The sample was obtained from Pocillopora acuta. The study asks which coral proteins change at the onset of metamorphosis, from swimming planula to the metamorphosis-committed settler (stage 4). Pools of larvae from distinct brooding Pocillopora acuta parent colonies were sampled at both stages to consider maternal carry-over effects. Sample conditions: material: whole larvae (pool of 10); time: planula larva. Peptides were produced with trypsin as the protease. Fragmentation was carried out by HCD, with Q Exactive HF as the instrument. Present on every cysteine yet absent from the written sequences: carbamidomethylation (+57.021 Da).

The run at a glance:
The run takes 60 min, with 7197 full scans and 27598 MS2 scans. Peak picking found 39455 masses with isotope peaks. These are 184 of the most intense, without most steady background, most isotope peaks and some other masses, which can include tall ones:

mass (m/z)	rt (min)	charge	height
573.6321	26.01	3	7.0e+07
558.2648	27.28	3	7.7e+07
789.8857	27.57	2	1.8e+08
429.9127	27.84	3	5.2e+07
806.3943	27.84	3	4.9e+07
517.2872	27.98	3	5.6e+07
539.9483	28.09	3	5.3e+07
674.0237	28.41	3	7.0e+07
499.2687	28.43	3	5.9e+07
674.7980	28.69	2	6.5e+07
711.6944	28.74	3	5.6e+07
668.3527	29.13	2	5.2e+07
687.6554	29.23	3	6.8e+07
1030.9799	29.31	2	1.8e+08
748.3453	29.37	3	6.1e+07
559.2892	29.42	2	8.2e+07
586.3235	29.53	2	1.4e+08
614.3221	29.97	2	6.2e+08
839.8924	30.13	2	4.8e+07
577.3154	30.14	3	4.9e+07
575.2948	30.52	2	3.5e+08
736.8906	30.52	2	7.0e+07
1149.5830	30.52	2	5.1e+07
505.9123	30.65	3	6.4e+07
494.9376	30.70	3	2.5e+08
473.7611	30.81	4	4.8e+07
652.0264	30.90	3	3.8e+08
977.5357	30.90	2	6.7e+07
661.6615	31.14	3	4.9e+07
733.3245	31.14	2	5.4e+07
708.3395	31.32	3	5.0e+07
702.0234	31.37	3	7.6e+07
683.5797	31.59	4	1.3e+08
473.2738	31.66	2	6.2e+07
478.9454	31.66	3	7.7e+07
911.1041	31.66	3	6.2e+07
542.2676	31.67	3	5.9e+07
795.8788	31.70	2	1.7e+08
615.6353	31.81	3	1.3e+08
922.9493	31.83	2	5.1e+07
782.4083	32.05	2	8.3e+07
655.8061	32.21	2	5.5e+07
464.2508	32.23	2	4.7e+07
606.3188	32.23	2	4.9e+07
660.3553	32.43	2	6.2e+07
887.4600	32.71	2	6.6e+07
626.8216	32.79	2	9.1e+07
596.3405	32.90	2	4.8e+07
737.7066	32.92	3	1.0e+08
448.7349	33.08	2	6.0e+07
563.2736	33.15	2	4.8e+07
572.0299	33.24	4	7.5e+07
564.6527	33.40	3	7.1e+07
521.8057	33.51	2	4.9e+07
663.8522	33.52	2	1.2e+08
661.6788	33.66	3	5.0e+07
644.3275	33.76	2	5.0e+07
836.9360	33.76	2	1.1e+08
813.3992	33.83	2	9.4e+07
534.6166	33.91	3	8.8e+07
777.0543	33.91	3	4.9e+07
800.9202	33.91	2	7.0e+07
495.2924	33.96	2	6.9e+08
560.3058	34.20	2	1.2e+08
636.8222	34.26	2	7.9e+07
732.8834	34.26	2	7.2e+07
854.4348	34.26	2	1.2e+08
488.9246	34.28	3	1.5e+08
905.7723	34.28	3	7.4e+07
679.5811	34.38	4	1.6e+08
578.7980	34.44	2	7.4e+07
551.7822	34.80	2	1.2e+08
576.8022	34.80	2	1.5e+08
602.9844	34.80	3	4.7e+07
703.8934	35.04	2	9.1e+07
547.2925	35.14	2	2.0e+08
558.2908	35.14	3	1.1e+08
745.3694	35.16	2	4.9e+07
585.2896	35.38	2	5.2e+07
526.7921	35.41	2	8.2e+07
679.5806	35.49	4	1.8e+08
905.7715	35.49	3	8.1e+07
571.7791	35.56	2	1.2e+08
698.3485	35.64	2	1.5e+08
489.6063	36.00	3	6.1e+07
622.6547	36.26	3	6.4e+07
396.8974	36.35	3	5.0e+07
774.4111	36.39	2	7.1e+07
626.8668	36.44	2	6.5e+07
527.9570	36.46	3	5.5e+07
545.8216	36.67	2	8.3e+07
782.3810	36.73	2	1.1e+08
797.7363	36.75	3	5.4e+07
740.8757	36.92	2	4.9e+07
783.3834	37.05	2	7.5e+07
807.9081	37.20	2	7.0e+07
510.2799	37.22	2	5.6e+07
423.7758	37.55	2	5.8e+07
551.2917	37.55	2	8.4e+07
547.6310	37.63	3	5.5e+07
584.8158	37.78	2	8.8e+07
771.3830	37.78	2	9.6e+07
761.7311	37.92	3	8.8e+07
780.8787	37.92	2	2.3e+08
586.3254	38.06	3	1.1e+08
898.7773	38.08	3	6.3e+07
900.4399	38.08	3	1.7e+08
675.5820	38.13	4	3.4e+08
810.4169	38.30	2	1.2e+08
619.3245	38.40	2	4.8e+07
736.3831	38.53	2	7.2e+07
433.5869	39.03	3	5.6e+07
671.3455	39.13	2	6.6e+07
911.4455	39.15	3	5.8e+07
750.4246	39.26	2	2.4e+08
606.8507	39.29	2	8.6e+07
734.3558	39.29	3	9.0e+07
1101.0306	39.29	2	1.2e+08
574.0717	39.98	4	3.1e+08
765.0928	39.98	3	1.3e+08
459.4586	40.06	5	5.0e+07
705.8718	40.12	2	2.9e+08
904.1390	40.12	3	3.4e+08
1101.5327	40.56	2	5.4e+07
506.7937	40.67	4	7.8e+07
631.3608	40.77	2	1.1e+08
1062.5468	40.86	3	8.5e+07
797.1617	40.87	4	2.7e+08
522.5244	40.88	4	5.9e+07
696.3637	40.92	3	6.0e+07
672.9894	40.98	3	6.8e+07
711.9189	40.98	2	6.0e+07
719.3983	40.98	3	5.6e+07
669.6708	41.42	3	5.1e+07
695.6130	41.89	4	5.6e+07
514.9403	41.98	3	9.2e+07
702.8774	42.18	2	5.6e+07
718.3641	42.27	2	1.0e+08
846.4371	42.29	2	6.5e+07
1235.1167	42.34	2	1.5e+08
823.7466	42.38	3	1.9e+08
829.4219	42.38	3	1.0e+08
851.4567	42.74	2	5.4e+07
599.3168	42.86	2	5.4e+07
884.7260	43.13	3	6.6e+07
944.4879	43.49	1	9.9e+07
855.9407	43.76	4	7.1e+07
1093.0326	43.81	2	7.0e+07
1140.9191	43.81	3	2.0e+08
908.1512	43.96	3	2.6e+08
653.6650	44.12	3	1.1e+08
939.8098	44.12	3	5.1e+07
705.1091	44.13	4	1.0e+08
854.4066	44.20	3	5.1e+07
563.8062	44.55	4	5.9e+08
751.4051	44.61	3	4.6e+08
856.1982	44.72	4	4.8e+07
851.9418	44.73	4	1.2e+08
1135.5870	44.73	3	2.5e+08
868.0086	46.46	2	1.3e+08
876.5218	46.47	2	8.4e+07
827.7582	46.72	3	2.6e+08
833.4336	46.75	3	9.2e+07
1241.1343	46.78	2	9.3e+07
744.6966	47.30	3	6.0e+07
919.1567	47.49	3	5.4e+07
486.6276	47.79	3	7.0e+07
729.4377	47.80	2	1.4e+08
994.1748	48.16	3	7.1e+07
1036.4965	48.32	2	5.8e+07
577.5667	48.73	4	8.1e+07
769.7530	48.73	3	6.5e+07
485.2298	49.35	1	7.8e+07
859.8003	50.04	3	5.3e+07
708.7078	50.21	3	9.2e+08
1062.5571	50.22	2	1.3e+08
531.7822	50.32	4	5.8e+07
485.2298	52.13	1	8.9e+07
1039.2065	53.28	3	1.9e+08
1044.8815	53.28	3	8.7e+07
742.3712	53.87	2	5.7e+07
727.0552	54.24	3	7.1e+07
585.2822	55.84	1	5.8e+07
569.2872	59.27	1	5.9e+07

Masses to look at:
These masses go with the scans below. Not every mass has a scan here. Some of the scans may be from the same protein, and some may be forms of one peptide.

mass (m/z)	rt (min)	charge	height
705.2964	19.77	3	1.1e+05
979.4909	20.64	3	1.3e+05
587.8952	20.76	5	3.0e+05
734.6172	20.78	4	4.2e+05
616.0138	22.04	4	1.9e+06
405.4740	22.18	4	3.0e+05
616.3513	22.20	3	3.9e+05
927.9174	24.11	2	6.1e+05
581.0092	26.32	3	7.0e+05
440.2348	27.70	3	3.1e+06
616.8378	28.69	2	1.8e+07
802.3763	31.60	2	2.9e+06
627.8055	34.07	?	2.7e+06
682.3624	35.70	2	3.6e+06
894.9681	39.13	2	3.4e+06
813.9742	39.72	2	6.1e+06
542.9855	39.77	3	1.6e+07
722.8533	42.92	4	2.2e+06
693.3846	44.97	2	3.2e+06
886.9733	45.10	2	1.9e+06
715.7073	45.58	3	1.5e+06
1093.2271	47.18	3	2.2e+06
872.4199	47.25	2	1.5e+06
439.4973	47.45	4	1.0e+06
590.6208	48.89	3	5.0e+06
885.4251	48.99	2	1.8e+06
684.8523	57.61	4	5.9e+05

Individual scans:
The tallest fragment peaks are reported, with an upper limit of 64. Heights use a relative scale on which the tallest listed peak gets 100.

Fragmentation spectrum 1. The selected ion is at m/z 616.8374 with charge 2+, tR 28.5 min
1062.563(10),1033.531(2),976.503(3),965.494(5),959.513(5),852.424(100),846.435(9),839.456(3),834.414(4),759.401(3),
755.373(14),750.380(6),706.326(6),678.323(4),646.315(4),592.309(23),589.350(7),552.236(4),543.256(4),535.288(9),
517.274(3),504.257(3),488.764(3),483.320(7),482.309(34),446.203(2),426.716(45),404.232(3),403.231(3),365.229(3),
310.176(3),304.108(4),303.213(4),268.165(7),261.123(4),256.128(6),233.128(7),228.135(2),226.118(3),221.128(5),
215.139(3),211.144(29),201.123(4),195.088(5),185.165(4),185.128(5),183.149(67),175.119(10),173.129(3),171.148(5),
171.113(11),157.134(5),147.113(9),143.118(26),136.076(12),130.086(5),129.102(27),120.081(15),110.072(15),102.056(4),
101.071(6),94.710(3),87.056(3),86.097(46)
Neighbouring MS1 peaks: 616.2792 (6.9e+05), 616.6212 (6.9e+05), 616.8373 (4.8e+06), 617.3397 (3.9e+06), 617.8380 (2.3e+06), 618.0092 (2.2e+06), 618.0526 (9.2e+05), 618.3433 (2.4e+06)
Assignments:
y1: 147.11
y2: 310.18
y4: 535.29
y5: 592.31
y6: 755.37
y7: 852.42
y7(2+): 426.72
y9: 1062.56
b2: 171.11
b3: 268.17
y1-H2O: 129.10
y1-NH3: 130.09
y4-H2O: 517.27
a2: 143.12
int. PL-CO: 183.15
int. PL: 211.14
int. PQ: 226.12
int. PY-CO: 233.13
int. PY: 261.12
int. YGPQ: 446.20
int. PYGPQ: 543.26
immonium L/I: 86.10
immonium Q: 101.07
immonium Y: 136.08
Suggested sequence: AVPLPYGPQYK
Certainty: high

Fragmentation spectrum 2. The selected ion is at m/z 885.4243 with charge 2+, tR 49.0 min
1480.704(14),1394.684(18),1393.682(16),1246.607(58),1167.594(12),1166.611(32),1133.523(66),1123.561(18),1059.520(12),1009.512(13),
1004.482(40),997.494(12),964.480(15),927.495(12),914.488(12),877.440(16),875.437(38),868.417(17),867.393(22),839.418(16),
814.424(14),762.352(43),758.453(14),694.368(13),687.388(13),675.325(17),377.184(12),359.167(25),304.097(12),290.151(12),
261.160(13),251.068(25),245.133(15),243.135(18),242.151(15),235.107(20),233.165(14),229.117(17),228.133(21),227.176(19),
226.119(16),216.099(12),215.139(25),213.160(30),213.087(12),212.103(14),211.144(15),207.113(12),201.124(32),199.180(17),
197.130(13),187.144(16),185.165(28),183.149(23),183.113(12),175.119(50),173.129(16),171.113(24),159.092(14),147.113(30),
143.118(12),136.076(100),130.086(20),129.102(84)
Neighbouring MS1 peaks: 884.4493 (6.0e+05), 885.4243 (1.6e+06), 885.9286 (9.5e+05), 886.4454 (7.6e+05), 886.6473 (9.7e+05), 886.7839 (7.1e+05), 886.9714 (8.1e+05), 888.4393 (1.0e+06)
Assignments:
y1: 175.12
y5: 675.33
y6: 762.35
y7: 875.44
y8: 1004.48
y9: 1133.52
y10: 1246.61
y11: 1393.68
y12: 1480.70
b3: 290.15
b4: 377.18
b4-H2O: 359.17
y11+i: 1394.68
Suggested sequence: AAFSFLEELSSEFHR
Certainty: high

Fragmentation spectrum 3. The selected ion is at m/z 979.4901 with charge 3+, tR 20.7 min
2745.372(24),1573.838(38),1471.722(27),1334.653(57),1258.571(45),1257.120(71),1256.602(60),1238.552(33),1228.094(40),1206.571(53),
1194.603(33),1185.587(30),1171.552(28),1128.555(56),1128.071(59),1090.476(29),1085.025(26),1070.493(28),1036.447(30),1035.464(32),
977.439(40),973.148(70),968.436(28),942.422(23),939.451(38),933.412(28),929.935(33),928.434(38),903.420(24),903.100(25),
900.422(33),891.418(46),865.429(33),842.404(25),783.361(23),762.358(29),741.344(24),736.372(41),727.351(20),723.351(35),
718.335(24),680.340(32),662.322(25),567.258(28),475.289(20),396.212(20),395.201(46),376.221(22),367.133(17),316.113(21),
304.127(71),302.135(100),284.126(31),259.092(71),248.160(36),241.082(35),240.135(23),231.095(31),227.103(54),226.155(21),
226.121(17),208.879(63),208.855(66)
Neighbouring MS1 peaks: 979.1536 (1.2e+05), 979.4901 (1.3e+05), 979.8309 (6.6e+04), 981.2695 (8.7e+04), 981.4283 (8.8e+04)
Assignments:
y2: 248.16
y3: 376.22
y4: 475.29
y11: 1206.57
y13: 1471.72
y13(2+): 736.37
y20(2+): 1085.03
y21(2+): 1128.56
y24(2+): 1257.12
b6: 567.26
b6(2+): 284.13
b7: 680.34
b17(2+): 865.43
b18(2+): 929.94
b7-H2O: 662.32
b10-H2O: 903.42
parent-H2O(3+): 973.15
int. DGHG: 367.13
int. HKE: 395.20
Suggested sequence: IDGHGSISGPN(deam)EVTVHKEDGSTEIVQTK with an M+1 precursor
Certainty: fairly high

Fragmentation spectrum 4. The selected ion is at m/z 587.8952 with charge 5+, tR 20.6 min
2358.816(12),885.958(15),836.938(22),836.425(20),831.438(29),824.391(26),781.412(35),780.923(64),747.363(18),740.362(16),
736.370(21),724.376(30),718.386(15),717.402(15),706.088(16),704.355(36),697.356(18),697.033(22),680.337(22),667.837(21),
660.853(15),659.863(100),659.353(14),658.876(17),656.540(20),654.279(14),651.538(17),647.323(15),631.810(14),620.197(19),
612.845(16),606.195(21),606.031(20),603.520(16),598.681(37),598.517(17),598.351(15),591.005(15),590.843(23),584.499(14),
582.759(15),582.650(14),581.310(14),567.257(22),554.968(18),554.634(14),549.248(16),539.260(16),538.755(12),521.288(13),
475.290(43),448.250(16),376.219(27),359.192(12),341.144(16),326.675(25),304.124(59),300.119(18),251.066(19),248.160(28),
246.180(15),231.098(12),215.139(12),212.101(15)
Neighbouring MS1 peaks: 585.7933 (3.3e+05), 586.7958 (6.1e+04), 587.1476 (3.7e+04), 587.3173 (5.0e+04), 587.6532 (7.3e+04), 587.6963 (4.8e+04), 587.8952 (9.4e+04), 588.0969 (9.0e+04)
Assignments:
y2: 248.16
y3: 376.22
y4: 475.29
y6: 717.40
y12(2+): 667.84
y13(2+): 736.37
y15(2+): 836.43
y16(2+): 885.96
y19(3+): 704.36
b4(2+): 212.10
b6: 567.26
b7: 680.34
b9: 824.39
b12(2+): 582.76
y3-NH3: 359.19
b6-H2O: 549.25
int. PNE: 341.14
Suggested sequence: IDGHGSISGPNEVTVHKEDGSTEIVQTK with an M+1 precursor
Certainty: fairly high

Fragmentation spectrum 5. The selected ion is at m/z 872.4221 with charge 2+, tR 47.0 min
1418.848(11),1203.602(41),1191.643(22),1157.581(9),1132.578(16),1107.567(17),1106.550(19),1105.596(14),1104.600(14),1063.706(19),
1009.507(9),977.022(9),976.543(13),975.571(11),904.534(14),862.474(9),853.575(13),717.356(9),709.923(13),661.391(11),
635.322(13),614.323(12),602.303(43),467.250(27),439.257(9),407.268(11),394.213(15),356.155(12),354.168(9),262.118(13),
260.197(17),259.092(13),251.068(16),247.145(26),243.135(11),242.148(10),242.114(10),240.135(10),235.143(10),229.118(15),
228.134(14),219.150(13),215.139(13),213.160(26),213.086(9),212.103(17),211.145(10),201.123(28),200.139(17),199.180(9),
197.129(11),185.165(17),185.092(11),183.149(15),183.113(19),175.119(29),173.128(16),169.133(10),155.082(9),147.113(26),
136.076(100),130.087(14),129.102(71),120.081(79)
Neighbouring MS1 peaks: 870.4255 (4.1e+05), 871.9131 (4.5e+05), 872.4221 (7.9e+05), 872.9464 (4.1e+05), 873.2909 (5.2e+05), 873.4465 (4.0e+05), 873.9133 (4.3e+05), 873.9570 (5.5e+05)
Assignments:
y1: 175.12
y8: 904.53
y9: 975.57
y10: 1104.60
y11: 1191.64
b2: 259.09
int. AGI: 242.15
immonium F: 120.08
immonium Y: 136.08
y10+i: 1105.60
Suggested sequence: EEYMSEAGIALLFDR
Certainty: fairly high

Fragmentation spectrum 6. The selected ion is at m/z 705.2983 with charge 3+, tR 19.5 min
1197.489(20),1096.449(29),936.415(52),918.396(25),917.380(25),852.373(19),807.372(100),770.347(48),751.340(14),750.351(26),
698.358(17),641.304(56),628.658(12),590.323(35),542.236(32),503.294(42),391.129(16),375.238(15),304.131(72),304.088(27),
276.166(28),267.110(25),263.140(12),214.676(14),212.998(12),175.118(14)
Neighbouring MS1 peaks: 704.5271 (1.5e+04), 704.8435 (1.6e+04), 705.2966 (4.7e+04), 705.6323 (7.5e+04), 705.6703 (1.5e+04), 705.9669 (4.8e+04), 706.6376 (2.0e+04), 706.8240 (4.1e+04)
Assignments:
y1: 175.12
y2: 276.17
y3: 375.24
y5: 503.29
y6: 590.32
y7: 750.35
y8: 807.37
y9: 936.42
y10: 1096.45
y11: 1197.49
b2: 267.11
b4: 542.24
b5: 641.30
b6: 770.35
b7: 917.38
y9-H2O: 918.40
int. TCE: 391.13
Suggested sequence: HEFQVEM(ox)TCEGCSGAVTR
Certainty: high

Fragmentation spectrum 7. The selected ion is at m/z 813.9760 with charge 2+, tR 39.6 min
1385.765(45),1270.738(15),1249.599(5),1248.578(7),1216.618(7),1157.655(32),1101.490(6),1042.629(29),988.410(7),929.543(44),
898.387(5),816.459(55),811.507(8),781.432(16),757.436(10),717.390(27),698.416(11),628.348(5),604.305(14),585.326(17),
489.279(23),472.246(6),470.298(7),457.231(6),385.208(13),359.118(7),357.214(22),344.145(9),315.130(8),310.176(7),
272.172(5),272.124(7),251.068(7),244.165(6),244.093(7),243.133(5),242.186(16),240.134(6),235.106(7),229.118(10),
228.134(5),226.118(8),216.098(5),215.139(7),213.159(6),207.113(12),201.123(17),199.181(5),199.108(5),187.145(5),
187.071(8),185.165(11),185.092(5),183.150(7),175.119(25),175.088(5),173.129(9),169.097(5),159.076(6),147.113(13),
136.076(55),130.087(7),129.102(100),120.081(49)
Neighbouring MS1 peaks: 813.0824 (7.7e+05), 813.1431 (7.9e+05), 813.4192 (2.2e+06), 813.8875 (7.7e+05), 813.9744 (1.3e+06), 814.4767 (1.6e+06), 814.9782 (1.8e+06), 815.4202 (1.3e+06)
Assignments:
y1: 175.12
y4: 489.28
y5: 604.31
y6: 717.39
y7: 816.46
y8: 929.54
y9: 1042.63
y10: 1157.66
y11: 1270.74
y12: 1385.77
y13(2+): 757.44
b2: 242.19
b3: 357.21
b4: 470.30
b5: 585.33
b6: 698.42
int. SL-CO: 173.13
int. IV-CO: 185.17
int. SL: 201.12
int. IV: 213.16
int. DL: 229.12
int. DLD: 344.15
int. DLDL: 457.23
Suggested sequence: LKDLDLIVLDNSLR
Certainty: high

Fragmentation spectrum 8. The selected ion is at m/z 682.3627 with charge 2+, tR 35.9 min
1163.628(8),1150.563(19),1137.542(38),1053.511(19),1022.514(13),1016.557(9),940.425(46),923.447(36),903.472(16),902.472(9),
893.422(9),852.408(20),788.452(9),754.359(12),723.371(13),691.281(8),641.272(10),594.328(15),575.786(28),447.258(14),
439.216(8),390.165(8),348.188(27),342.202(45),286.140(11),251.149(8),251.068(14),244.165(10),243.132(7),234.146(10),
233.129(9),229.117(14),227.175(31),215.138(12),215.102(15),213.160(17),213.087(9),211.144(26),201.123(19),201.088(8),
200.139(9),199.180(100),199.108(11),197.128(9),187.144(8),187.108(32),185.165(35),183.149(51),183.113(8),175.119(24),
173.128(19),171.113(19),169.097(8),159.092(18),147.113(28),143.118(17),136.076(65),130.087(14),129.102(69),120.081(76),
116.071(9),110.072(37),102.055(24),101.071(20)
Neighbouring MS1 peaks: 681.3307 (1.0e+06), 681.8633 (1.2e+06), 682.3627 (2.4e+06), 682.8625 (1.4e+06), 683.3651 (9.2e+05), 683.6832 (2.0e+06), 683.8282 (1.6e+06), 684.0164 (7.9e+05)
Assignments:
y1: 147.11
y2: 234.15
y3: 348.19
y4: 447.26
y5: 594.33
y6: 723.37
y7: 852.41
y8: 923.45
y9: 1022.51
y10: 1137.54
b2: 227.18
b3: 342.20
y1-H2O: 129.10
y1-NH3: 130.09
a2: 199.18
int. DVA: 286.14
immonium E: 102.06
immonium F: 120.08
Suggested sequence: LIDVAEEFVNSK
Certainty: high

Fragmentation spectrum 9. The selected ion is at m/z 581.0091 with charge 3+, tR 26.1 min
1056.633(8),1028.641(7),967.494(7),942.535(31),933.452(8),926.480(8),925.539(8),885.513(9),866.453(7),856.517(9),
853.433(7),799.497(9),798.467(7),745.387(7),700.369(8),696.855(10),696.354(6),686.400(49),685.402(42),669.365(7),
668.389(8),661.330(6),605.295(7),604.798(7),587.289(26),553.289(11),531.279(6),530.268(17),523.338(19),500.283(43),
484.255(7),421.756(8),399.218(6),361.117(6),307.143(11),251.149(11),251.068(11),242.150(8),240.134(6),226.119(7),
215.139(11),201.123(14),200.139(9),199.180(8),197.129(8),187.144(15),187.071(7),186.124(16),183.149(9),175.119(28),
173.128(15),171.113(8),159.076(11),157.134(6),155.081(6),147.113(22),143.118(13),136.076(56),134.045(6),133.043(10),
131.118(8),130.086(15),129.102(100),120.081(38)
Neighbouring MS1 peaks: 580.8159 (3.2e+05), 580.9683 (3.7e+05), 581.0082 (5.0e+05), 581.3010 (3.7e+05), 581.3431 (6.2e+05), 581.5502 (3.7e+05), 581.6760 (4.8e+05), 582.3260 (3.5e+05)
Assignments:
y1: 175.12
y4: 500.28
y6: 685.40
y8: 885.51
y9: 942.54
b5: 523.34
b6: 686.40
b7: 799.50
b8: 856.52
b10: 1056.63
b6-H2O: 668.39
b6-NH3: 669.37
b9-H2O: 925.54
immonium Y: 136.08
Suggested sequence: RPAVVYIGSIGKPVER
Certainty: fairly high

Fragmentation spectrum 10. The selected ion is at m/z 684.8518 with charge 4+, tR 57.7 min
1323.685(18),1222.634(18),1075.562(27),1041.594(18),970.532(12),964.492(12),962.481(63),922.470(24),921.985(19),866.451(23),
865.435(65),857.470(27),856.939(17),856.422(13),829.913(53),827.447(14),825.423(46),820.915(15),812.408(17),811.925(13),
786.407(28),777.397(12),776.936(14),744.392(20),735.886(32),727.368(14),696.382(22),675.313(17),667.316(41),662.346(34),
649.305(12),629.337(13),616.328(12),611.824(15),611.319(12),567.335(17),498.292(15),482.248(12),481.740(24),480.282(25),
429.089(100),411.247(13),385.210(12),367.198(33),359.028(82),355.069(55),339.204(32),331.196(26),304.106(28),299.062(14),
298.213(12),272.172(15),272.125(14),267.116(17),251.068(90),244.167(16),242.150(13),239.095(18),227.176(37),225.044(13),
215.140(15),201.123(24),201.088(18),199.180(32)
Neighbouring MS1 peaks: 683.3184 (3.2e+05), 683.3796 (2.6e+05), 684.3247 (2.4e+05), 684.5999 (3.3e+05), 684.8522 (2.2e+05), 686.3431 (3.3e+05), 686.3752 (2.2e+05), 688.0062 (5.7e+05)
Assignments:
y3: 411.25
y5: 567.34
y6: 696.38
y7: 825.42
y8: 962.48
y8(2+): 481.74
y9: 1075.56
y10: 1222.63
y10(2+): 611.82
y11: 1323.69
y11(2+): 662.35
y12(2+): 735.89
y13(2+): 786.41
y14(2+): 829.91
y15(2+): 865.44
y16(2+): 921.99
b2: 201.09
b3: 272.13
b4: 385.21
b5: 498.29
b6: 629.34
y12-NH3(2+): 727.37
y13-H2O(2+): 777.40
y14-H2O(2+): 820.92
y15-H2O(2+): 856.42
y15-NH3(2+): 856.94
b4-H2O: 367.20
b5-H2O: 480.28
b6-H2O: 611.32
int. LI-CO: 199.18
int. TL: 215.14
int. LI: 227.18
int. ALI: 298.21
Suggested sequence: EAALIMYTLASTFTFLHEEGVVHR with an M+1 precursor
Certainty: high

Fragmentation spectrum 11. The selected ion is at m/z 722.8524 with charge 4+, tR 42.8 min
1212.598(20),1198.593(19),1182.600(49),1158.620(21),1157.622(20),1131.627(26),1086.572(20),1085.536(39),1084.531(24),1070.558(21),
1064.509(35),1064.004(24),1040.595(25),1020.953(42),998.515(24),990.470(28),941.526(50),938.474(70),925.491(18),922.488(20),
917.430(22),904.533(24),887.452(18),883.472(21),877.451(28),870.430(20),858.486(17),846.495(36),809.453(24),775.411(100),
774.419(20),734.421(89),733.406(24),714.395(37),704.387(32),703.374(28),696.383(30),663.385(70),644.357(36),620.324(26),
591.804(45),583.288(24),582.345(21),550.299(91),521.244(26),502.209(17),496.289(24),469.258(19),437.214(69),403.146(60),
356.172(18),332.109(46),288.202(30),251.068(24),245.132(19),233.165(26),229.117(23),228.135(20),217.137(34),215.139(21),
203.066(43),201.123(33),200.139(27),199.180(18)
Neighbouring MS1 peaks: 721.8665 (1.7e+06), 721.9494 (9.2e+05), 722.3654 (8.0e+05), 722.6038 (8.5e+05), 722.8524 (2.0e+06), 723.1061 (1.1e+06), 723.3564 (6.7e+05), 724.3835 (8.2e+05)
Assignments:
y3: 437.21
y4: 550.30
y5: 663.39
y6: 734.42
y8: 904.53
b2: 245.13
b18(2+): 1020.95
a2: 217.14
Suggested sequence: MLEDLSGNRKEEYMSEAGIALLFDR with an M+1 precursor
Certainty: fairly high

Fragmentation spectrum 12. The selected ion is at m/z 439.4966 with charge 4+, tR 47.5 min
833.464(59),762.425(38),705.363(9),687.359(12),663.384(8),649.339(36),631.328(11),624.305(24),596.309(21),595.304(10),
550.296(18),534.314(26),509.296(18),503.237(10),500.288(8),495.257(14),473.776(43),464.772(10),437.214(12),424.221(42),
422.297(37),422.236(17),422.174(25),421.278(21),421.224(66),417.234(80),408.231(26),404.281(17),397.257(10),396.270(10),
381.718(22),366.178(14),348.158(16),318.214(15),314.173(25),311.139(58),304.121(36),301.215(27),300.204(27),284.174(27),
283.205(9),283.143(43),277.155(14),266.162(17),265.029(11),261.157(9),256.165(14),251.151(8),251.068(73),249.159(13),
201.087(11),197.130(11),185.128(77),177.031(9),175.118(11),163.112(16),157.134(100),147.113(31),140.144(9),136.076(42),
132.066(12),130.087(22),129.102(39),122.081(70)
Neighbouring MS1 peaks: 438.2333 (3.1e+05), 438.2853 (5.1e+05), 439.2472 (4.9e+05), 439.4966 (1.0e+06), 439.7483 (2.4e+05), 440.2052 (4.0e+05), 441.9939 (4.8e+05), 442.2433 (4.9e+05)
Assignments:
y1: 147.11
y2: 284.17
y3: 397.26
y4: 534.31
y5: 649.34
y6: 762.43
y6(2+): 381.72
y7: 833.46
y7(2+): 417.23
y8(2+): 473.78
y9(2+): 509.30
b2: 311.14
b3: 424.22
b4: 495.26
b5: 624.31
y1-H2O: 129.10
y1-NH3: 130.09
y2-H2O: 266.16
y5-H2O: 631.33
y7-H2O(2+): 408.23
y8-H2O(2+): 464.77
y9-H2O(2+): 500.29
a2: 283.14
a5: 596.31
int. LA-CO: 157.13
int. LA: 185.13
int. AE: 201.09
int. YL-CO: 249.16
int. HL: 251.15
int. ALA: 256.17
int. YL: 277.16
int. LAE: 314.17
int. LDH: 366.18
int. ALDH: 437.21
int. DHLH: 503.24
immonium Y: 136.08
Suggested sequence: FYLAELALALDHLHK with an M+1 precursor
Certainty: high

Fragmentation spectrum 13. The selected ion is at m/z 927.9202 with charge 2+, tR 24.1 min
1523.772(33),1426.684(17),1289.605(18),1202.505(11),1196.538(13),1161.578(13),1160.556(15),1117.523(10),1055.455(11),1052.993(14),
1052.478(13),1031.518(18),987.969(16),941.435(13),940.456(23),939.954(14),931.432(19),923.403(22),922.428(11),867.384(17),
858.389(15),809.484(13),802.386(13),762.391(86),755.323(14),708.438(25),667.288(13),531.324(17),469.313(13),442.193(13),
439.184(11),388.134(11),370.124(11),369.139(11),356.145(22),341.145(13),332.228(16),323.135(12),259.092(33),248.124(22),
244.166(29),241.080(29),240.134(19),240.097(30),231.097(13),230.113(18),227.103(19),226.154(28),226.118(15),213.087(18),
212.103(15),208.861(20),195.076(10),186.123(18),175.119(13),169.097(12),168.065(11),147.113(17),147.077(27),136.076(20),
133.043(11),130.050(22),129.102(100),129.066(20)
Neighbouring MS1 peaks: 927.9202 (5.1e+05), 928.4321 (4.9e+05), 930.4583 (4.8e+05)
Assignments: nothing assigned
Suggested sequence: no confident match

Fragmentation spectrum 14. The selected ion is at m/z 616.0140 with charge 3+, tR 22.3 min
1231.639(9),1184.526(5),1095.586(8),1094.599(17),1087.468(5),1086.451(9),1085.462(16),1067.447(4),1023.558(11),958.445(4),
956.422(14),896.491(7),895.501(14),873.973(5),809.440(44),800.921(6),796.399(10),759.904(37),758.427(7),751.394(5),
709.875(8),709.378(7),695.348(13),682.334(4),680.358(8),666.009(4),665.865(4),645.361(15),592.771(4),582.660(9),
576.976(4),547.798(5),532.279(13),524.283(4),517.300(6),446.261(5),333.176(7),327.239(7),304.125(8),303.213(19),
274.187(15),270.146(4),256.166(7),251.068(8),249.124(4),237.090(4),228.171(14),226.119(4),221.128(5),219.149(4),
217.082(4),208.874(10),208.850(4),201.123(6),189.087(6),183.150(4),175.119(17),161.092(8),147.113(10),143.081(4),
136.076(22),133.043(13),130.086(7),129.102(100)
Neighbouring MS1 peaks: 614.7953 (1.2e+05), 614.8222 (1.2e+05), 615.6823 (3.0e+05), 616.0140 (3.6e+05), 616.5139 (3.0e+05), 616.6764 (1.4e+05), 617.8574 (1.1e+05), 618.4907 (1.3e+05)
Assignments:
y1: 175.12
y2: 274.19
y4: 532.28
y5: 645.36
y7: 895.50
y8: 1023.56
y9: 1094.60
y9(2+): 547.80
y10: 1231.64
y11(2+): 665.87
y12(2+): 709.38
y13(2+): 759.90
y14(2+): 809.44
y15(3+): 582.66
b2: 228.17
b3: 327.24
y13-NH3(2+): 751.39
y14-NH3(2+): 800.92
y12(2+)+i: 709.88
Suggested sequence: VKVTSVHAQHLIEEVR with an M+1 precursor
Certainty: high

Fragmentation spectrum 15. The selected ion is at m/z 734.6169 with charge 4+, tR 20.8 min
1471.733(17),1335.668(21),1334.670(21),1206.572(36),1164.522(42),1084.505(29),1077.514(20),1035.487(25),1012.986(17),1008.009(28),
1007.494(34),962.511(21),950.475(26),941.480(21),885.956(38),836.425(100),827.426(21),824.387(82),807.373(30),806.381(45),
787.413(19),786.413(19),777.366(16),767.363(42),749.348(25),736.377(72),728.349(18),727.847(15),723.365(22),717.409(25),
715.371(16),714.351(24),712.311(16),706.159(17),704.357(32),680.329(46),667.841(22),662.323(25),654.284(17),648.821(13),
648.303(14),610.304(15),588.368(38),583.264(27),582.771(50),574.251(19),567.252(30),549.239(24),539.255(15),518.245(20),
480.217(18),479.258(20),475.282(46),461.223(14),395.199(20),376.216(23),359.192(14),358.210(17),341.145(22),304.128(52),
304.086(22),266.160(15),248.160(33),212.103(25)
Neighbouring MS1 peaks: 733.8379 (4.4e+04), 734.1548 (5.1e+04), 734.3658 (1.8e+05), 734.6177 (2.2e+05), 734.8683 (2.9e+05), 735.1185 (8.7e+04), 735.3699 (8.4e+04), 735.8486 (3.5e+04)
Assignments:
y2: 248.16
y3: 376.22
y4: 475.28
y5: 588.37
y6: 717.41
y9: 962.51
y11: 1206.57
y12: 1334.67
y12(2+): 667.84
y13: 1471.73
y13(2+): 736.38
y15(2+): 836.43
y16(2+): 885.96
y17(2+): 950.48
y18(2+): 1007.49
y19(3+): 704.36
y20(3+): 723.37
b4(2+): 212.10
b5: 480.22
b6: 567.25
b7: 680.33
b8: 767.36
b9: 824.39
b10(2+): 461.22
b11: 1035.49
b11(2+): 518.25
b12: 1164.52
b12(2+): 582.77
y3-H2O: 358.21
y3-NH3: 359.19
y13-NH3(2+): 727.85
y15-H2O(2+): 827.43
y17-H2O(2+): 941.48
b6-H2O: 549.24
b7-H2O: 662.32
b8-H2O: 749.35
b9-H2O: 806.38
b12-NH3(2+): 574.25
a6: 539.26
int. HK: 266.16
int. PNE: 341.15
y13-NH3(2+)+i: 728.35
y12+i: 1335.67
Suggested sequence: IDGHGSISGPNEVTVHKEDGSTEIVQTK with an M+1 precursor
Certainty: high

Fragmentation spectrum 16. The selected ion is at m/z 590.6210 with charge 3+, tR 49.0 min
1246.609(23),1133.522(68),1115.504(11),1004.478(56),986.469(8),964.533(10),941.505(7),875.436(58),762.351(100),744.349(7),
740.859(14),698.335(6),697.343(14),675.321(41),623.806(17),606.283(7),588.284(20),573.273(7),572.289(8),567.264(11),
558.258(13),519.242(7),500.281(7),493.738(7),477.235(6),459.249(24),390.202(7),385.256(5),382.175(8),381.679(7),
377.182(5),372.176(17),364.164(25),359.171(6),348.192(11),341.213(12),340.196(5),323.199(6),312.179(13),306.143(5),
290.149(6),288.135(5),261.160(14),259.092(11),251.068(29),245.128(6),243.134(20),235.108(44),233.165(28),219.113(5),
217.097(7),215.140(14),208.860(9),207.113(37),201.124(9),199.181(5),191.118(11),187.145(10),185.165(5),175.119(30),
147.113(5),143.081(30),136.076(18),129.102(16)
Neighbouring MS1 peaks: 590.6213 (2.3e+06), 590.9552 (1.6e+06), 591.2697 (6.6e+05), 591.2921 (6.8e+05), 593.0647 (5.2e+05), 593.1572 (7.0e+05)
The same neutral mass as scan 2, in a different charge state and at about the same time. Recurring here: scan 2's b4, y1, y5, y6, y7, y8, y9 and y10.
Assignments:
y1: 175.12
y2: 312.18
y3: 459.25
y4: 588.28
y5: 675.32
y6: 762.35
y6(2+): 381.68
y7: 875.44
y8: 1004.48
y9: 1133.52
y9(2+): 567.26
y10: 1246.61
y10(2+): 623.81
y11(2+): 697.34
y12(2+): 740.86
b2: 143.08
b3: 290.15
b4: 377.18
y6-H2O: 744.35
y8-H2O: 986.47
y8-H2O(2+): 493.74
y9-H2O: 1115.50
y9-H2O(2+): 558.26
b4-H2O: 359.17
int. AF-CO: 191.12
int. LS: 201.12
int. FS-CO: 207.11
int. LE-CO: 215.14
int. FS-H2O: 217.10
int. AF: 219.11
int. FL-CO: 233.17
int. FS: 235.11
int. LE: 243.13
int. EE: 259.09
int. FL: 261.16
int. AFS-H2O: 288.14
int. AFS: 306.14
int. SFL: 348.19
int. FSF-H2O: 364.16
int. LEE: 372.18
int. FSF: 382.18
int. FLE: 390.20
int. SFLE: 477.24
int. FLEE: 519.24
Suggested sequence: AAFSFLEELSSEFHR
Certainty: high

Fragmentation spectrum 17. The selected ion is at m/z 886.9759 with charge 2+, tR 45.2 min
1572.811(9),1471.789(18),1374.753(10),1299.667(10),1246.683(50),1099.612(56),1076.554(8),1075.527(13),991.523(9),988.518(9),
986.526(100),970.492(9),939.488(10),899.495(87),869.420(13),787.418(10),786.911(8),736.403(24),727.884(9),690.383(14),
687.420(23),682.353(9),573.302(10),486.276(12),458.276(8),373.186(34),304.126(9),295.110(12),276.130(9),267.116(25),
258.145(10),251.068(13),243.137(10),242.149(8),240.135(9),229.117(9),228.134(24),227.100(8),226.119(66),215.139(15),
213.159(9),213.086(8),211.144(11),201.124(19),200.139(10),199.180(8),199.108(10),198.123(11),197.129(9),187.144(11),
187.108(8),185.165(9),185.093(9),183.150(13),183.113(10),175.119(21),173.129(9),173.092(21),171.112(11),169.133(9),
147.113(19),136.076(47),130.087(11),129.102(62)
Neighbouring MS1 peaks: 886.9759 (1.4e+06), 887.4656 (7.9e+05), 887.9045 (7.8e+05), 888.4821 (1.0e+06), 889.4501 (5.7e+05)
Assignments:
y1: 175.12
y6: 687.42
y8: 899.50
y9: 986.53
y10: 1099.61
y11: 1246.68
y12: 1374.75
y13: 1471.79
y13(2+): 736.40
b2: 171.11
b7: 787.42
y13-NH3(2+): 727.88
int. PQF: 373.19
int. PQFLS: 573.30
Suggested sequence: LGMPQFLSPDAQSLLR
Certainty: high

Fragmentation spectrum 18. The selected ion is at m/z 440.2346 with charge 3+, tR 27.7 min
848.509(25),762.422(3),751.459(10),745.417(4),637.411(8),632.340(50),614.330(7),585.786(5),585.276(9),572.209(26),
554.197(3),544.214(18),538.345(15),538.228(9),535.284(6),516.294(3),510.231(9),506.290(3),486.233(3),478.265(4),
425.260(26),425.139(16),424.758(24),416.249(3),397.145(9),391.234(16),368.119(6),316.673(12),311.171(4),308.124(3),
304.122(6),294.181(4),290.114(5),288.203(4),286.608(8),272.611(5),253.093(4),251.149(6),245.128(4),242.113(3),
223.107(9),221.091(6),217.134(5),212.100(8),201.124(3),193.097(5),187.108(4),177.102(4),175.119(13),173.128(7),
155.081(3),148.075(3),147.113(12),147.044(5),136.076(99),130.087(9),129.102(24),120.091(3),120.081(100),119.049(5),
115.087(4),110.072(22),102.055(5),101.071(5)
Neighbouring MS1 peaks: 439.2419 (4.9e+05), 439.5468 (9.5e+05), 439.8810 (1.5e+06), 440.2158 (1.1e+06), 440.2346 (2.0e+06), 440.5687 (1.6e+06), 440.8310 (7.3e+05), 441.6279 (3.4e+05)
Assignments:
y1: 175.12
y2: 288.20
y3: 425.26
y4: 538.35
y5: 637.41
y6: 751.46
y7: 848.51
y7(2+): 424.76
y8(2+): 506.29
b2: 221.09
b3: 308.12
y7-NH3(2+): 416.25
b3-H2O: 290.11
a2: 193.10
int. PNV: 311.17
immonium H: 110.07
immonium Y: 136.08
Suggested sequence: YGSYPNVIHLR
Certainty: high

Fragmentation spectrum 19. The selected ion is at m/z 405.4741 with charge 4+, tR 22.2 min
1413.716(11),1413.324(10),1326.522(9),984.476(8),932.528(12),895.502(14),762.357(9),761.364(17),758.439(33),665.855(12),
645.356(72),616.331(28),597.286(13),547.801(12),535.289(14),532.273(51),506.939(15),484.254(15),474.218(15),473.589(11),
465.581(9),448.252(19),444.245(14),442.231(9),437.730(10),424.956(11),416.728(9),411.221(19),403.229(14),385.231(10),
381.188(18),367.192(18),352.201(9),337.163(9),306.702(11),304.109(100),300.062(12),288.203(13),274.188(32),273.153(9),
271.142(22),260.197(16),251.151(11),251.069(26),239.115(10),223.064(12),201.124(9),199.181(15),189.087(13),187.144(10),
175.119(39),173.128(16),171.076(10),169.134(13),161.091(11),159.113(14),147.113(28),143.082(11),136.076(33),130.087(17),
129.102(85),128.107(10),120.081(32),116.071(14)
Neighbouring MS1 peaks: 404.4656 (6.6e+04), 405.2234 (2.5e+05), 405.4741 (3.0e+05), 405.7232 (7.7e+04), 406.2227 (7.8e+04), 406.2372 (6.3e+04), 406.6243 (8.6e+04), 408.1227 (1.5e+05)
Assignments:
y1: 175.12
y2: 274.19
y3: 403.23
y4: 532.27
y5: 645.36
y6: 758.44
y7: 895.50
y7(2+): 448.25
y9(2+): 547.80
y10(2+): 616.33
y10(3+): 411.22
y11(3+): 444.25
y13(3+): 506.94
b2: 201.12
b10-NH3(2+): 535.29
a2: 173.13
int. HAQ: 337.16
int. HAQH: 474.22
Suggested sequence: VTSVHAQHLIEEVR with an M+1 precursor
Certainty: high

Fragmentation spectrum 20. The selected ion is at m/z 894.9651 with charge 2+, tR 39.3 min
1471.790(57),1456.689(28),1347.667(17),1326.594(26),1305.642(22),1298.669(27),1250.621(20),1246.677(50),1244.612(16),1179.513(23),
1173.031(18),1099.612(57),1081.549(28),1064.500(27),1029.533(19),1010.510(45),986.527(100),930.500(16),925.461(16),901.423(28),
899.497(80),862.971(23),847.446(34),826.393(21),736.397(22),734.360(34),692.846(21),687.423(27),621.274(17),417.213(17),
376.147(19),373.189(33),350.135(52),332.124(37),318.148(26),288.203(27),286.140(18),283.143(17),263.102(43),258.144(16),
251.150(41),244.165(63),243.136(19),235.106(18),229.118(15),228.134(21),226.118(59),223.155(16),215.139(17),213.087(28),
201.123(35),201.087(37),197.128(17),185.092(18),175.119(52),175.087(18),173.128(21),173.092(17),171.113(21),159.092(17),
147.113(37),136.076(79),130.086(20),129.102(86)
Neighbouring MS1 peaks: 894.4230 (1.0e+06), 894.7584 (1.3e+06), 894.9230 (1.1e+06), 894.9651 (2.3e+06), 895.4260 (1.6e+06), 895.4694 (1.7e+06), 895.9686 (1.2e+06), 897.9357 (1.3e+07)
Relative to scan 17, the neutral mass is about 15.98 Da heavier. Recurring here: that scan's b2, y1, y8, y9, y10, y11, y13 and y13(2+).
Assignments:
y1: 175.12
y2: 288.20
y8: 899.50
y9: 986.53
y10: 1099.61
y11: 1246.68
y13: 1471.79
y13(2+): 736.40
b2: 171.11
b3: 318.15
parent-CH4SO(2+): 862.97
int. PQF: 373.19
Suggested sequence: LGM(ox)PQFLSPDAQSLLR
Certainty: high

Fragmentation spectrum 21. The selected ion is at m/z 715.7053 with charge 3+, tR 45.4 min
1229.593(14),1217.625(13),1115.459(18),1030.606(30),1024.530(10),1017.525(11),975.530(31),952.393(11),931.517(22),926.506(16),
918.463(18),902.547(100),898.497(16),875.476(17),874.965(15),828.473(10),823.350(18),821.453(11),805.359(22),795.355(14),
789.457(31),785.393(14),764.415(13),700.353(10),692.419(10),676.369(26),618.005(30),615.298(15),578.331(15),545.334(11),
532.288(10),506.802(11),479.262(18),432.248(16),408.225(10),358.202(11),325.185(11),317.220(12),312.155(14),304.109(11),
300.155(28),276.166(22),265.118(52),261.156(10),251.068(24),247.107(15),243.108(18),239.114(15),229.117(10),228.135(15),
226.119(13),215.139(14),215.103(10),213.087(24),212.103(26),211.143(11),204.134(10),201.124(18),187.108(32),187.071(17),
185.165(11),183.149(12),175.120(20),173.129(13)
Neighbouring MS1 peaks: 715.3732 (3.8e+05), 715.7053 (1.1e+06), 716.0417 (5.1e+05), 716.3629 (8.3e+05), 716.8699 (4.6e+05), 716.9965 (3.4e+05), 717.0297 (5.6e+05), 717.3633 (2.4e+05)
Assignments:
y2: 261.16
y3: 408.23
y4: 479.26
y5: 578.33
y6(2+): 358.20
y7: 828.47
y13(2+): 764.42
y16(2+): 926.51
y16(3+): 618.01
a2: 265.12
Suggested sequence: EYPNIKDVDELLHVAFNK with an M+1 precursor
Certainty: fairly high

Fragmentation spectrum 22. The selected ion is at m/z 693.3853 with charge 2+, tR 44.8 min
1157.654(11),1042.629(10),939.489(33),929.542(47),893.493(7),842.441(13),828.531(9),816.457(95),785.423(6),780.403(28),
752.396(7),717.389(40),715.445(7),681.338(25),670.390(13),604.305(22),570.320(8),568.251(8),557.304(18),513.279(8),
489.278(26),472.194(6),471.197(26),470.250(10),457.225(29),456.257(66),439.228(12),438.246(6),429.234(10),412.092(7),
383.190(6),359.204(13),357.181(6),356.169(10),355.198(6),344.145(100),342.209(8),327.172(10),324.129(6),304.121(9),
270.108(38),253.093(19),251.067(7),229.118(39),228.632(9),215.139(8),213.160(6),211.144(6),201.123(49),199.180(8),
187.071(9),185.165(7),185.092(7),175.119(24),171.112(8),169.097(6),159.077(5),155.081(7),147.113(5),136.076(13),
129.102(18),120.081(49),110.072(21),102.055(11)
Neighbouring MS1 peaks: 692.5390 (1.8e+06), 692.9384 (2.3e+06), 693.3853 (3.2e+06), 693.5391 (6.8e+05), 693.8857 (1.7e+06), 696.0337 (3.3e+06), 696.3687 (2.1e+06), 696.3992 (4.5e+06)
Relative to scan 7, the neutral mass is about 241.18 Da lighter. Recurring here: that scan's y1, y4, y5, y6, y7, y8, y9 and y10. Moved by the same mass: scan 7's b4 to 229.12 (b2 here), b5 to 344.15 (b3 here), b6 to 457.23 (b4 here).
Assignments:
y1: 175.12
y4: 489.28
y5: 604.31
y6: 717.39
y7: 816.46
y8: 929.54
y9: 1042.63
y10: 1157.65
b2: 229.12
b3: 344.15
b4: 457.23
b5: 570.32
a2: 201.12
a4: 429.23
int. IV-CO: 185.17
int. IV: 213.16
Suggested sequence: DLDLIVLDNSLR
Certainty: medium
Other contenders: DLDLIVLDNSIR, very low
The sequence fits with Ile and with Leu.

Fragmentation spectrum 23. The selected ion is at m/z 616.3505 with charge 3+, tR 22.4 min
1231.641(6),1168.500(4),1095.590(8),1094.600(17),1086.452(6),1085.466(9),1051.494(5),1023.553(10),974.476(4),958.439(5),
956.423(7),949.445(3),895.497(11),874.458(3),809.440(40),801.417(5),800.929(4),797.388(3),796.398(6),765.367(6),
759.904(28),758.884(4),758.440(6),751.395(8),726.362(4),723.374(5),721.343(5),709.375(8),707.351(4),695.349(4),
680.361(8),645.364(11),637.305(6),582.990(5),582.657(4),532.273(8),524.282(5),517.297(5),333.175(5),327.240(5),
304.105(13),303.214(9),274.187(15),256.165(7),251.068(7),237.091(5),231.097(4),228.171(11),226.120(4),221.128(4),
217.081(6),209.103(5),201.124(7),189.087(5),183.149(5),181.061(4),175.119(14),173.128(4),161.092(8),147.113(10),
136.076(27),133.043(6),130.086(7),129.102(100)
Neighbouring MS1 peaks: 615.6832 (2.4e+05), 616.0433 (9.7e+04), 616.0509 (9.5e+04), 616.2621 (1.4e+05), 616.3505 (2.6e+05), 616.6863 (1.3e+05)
Assignments:
y1: 175.12
y2: 274.19
y4: 532.27
y5: 645.36
y6: 758.44
y7: 895.50
y8: 1023.55
y9: 1094.60
y10: 1231.64
y12(2+): 709.38
y13(2+): 759.90
y14(2+): 809.44
y15(3+): 582.66
b2: 228.17
b3: 327.24
y13-NH3(2+): 751.40
y14-NH3(2+): 800.93
y15(3+)+i: 582.99
Suggested sequence: VKVTSVHAQHLIEEVR with an M+2 precursor
Certainty: high

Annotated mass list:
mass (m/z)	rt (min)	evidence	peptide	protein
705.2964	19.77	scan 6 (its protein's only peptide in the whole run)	HEFQVEM(ox)TCEGCSGAVTR	Copper transport protein ATOX1 (A0A3M6UPD6) (rests on one peptide)
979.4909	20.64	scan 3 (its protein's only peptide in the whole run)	IDGHGSISGPN(deam)EVTVHKEDGSTEIVQTK with an M+1 precursor	Dihydrolipoyl dehydrogenase (A0A3M6T6I4) (rests on one peptide)
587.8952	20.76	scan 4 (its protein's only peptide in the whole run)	IDGHGSISGPNEVTVHKEDGSTEIVQTK with an M+1 precursor	Dihydrolipoyl dehydrogenase (A0A3M6T6I4) (rests on one peptide)
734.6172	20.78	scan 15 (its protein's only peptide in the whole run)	IDGHGSISGPNEVTVHKEDGSTEIVQTK with an M+1 precursor	Dihydrolipoyl dehydrogenase (A0A3M6T6I4) (rests on one peptide)
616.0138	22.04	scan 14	VKVTSVHAQHLIEEVR with an M+1 precursor	EF-hand domain-containing protein (A0A3M6U901)
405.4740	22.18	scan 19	VTSVHAQHLIEEVR with an M+1 precursor	EF-hand domain-containing protein (A0A3M6U901)
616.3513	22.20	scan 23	VKVTSVHAQHLIEEVR with an M+2 precursor	EF-hand domain-containing protein (A0A3M6U901)
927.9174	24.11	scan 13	unknown	-
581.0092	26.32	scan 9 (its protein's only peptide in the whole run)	RPAVVYIGSIGKPVER	Probable ATP-dependent RNA helicase DDX23 (A0A3M6U0X1) (rests on one peptide)
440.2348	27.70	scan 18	YGSYPNVIHLR	non-specific serine/threonine protein kinase (A0A3M6TDY6)
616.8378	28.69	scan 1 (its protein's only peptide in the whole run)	AVPLPYGPQYK	Uncharacterized protein (A0A3M6TY34) (rests on one peptide)
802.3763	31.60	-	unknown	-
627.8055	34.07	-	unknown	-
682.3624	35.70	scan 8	LIDVAEEFVNSK	non-specific serine/threonine protein kinase (A0A3M6TDY6)
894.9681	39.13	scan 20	LGM(ox)PQFLSPDAQSLLR	non-specific serine/threonine protein kinase (A0A3M6TDY6)
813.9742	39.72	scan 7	LKDLDLIVLDNSLR	EF-hand domain-containing protein (A0A3M6U901)
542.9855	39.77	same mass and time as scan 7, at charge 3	LKDLDLIVLDNSLR	EF-hand domain-containing protein (A0A3M6U901)
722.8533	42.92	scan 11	MLEDLSGNRKEEYMSEAGIALLFDR with an M+1 precursor	EF-hand domain-containing protein (A0A3M6U901)
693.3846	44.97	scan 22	DLDLIVLDNSLR (I or L uncertain)	EF-hand domain-containing protein (A0A3M6U901)
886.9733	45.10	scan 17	LGMPQFLSPDAQSLLR	non-specific serine/threonine protein kinase (A0A3M6TDY6)
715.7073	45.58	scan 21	EYPNIKDVDELLHVAFNK with an M+1 precursor	EF-hand domain-containing protein (A0A3M6U901)
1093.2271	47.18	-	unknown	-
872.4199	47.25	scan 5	EEYMSEAGIALLFDR	EF-hand domain-containing protein (A0A3M6U901)
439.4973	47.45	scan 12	FYLAELALALDHLHK with an M+1 precursor	non-specific serine/threonine protein kinase (A0A3M6TDY6)
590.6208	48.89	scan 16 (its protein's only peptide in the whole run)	AAFSFLEELSSEFHR	Longin domain-containing protein (A0A3M6UUZ3) (rests on one peptide)
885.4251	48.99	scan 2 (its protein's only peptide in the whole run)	AAFSFLEELSSEFHR	Longin domain-containing protein (A0A3M6UUZ3) (rests on one peptide)
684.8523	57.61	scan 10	EAALIMYTLASTFTFLHEEGVVHR with an M+1 precursor	non-specific serine/threonine protein kinase (A0A3M6TDY6)

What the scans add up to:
- Scans 5, 7, 11, 14, 19, 21, 22 and 23: 7 peptides of EF-hand domain-containing protein (pdam_00002938, A0A3M6U901, Pocillopora damicornis). These scans cover residues 24-37, 411-435, 451-466 and 536-553 of its 569 residues.
- Scans 8, 10, 12, 17, 18 and 20: 5 peptides of non-specific serine/threonine protein kinase (pdam_00004023, A0A3M6TDY6, Pocillopora damicornis). These scans cover residues 96-107, 221-235, 250-265, 443-453 and 488-511 of its 710 residues.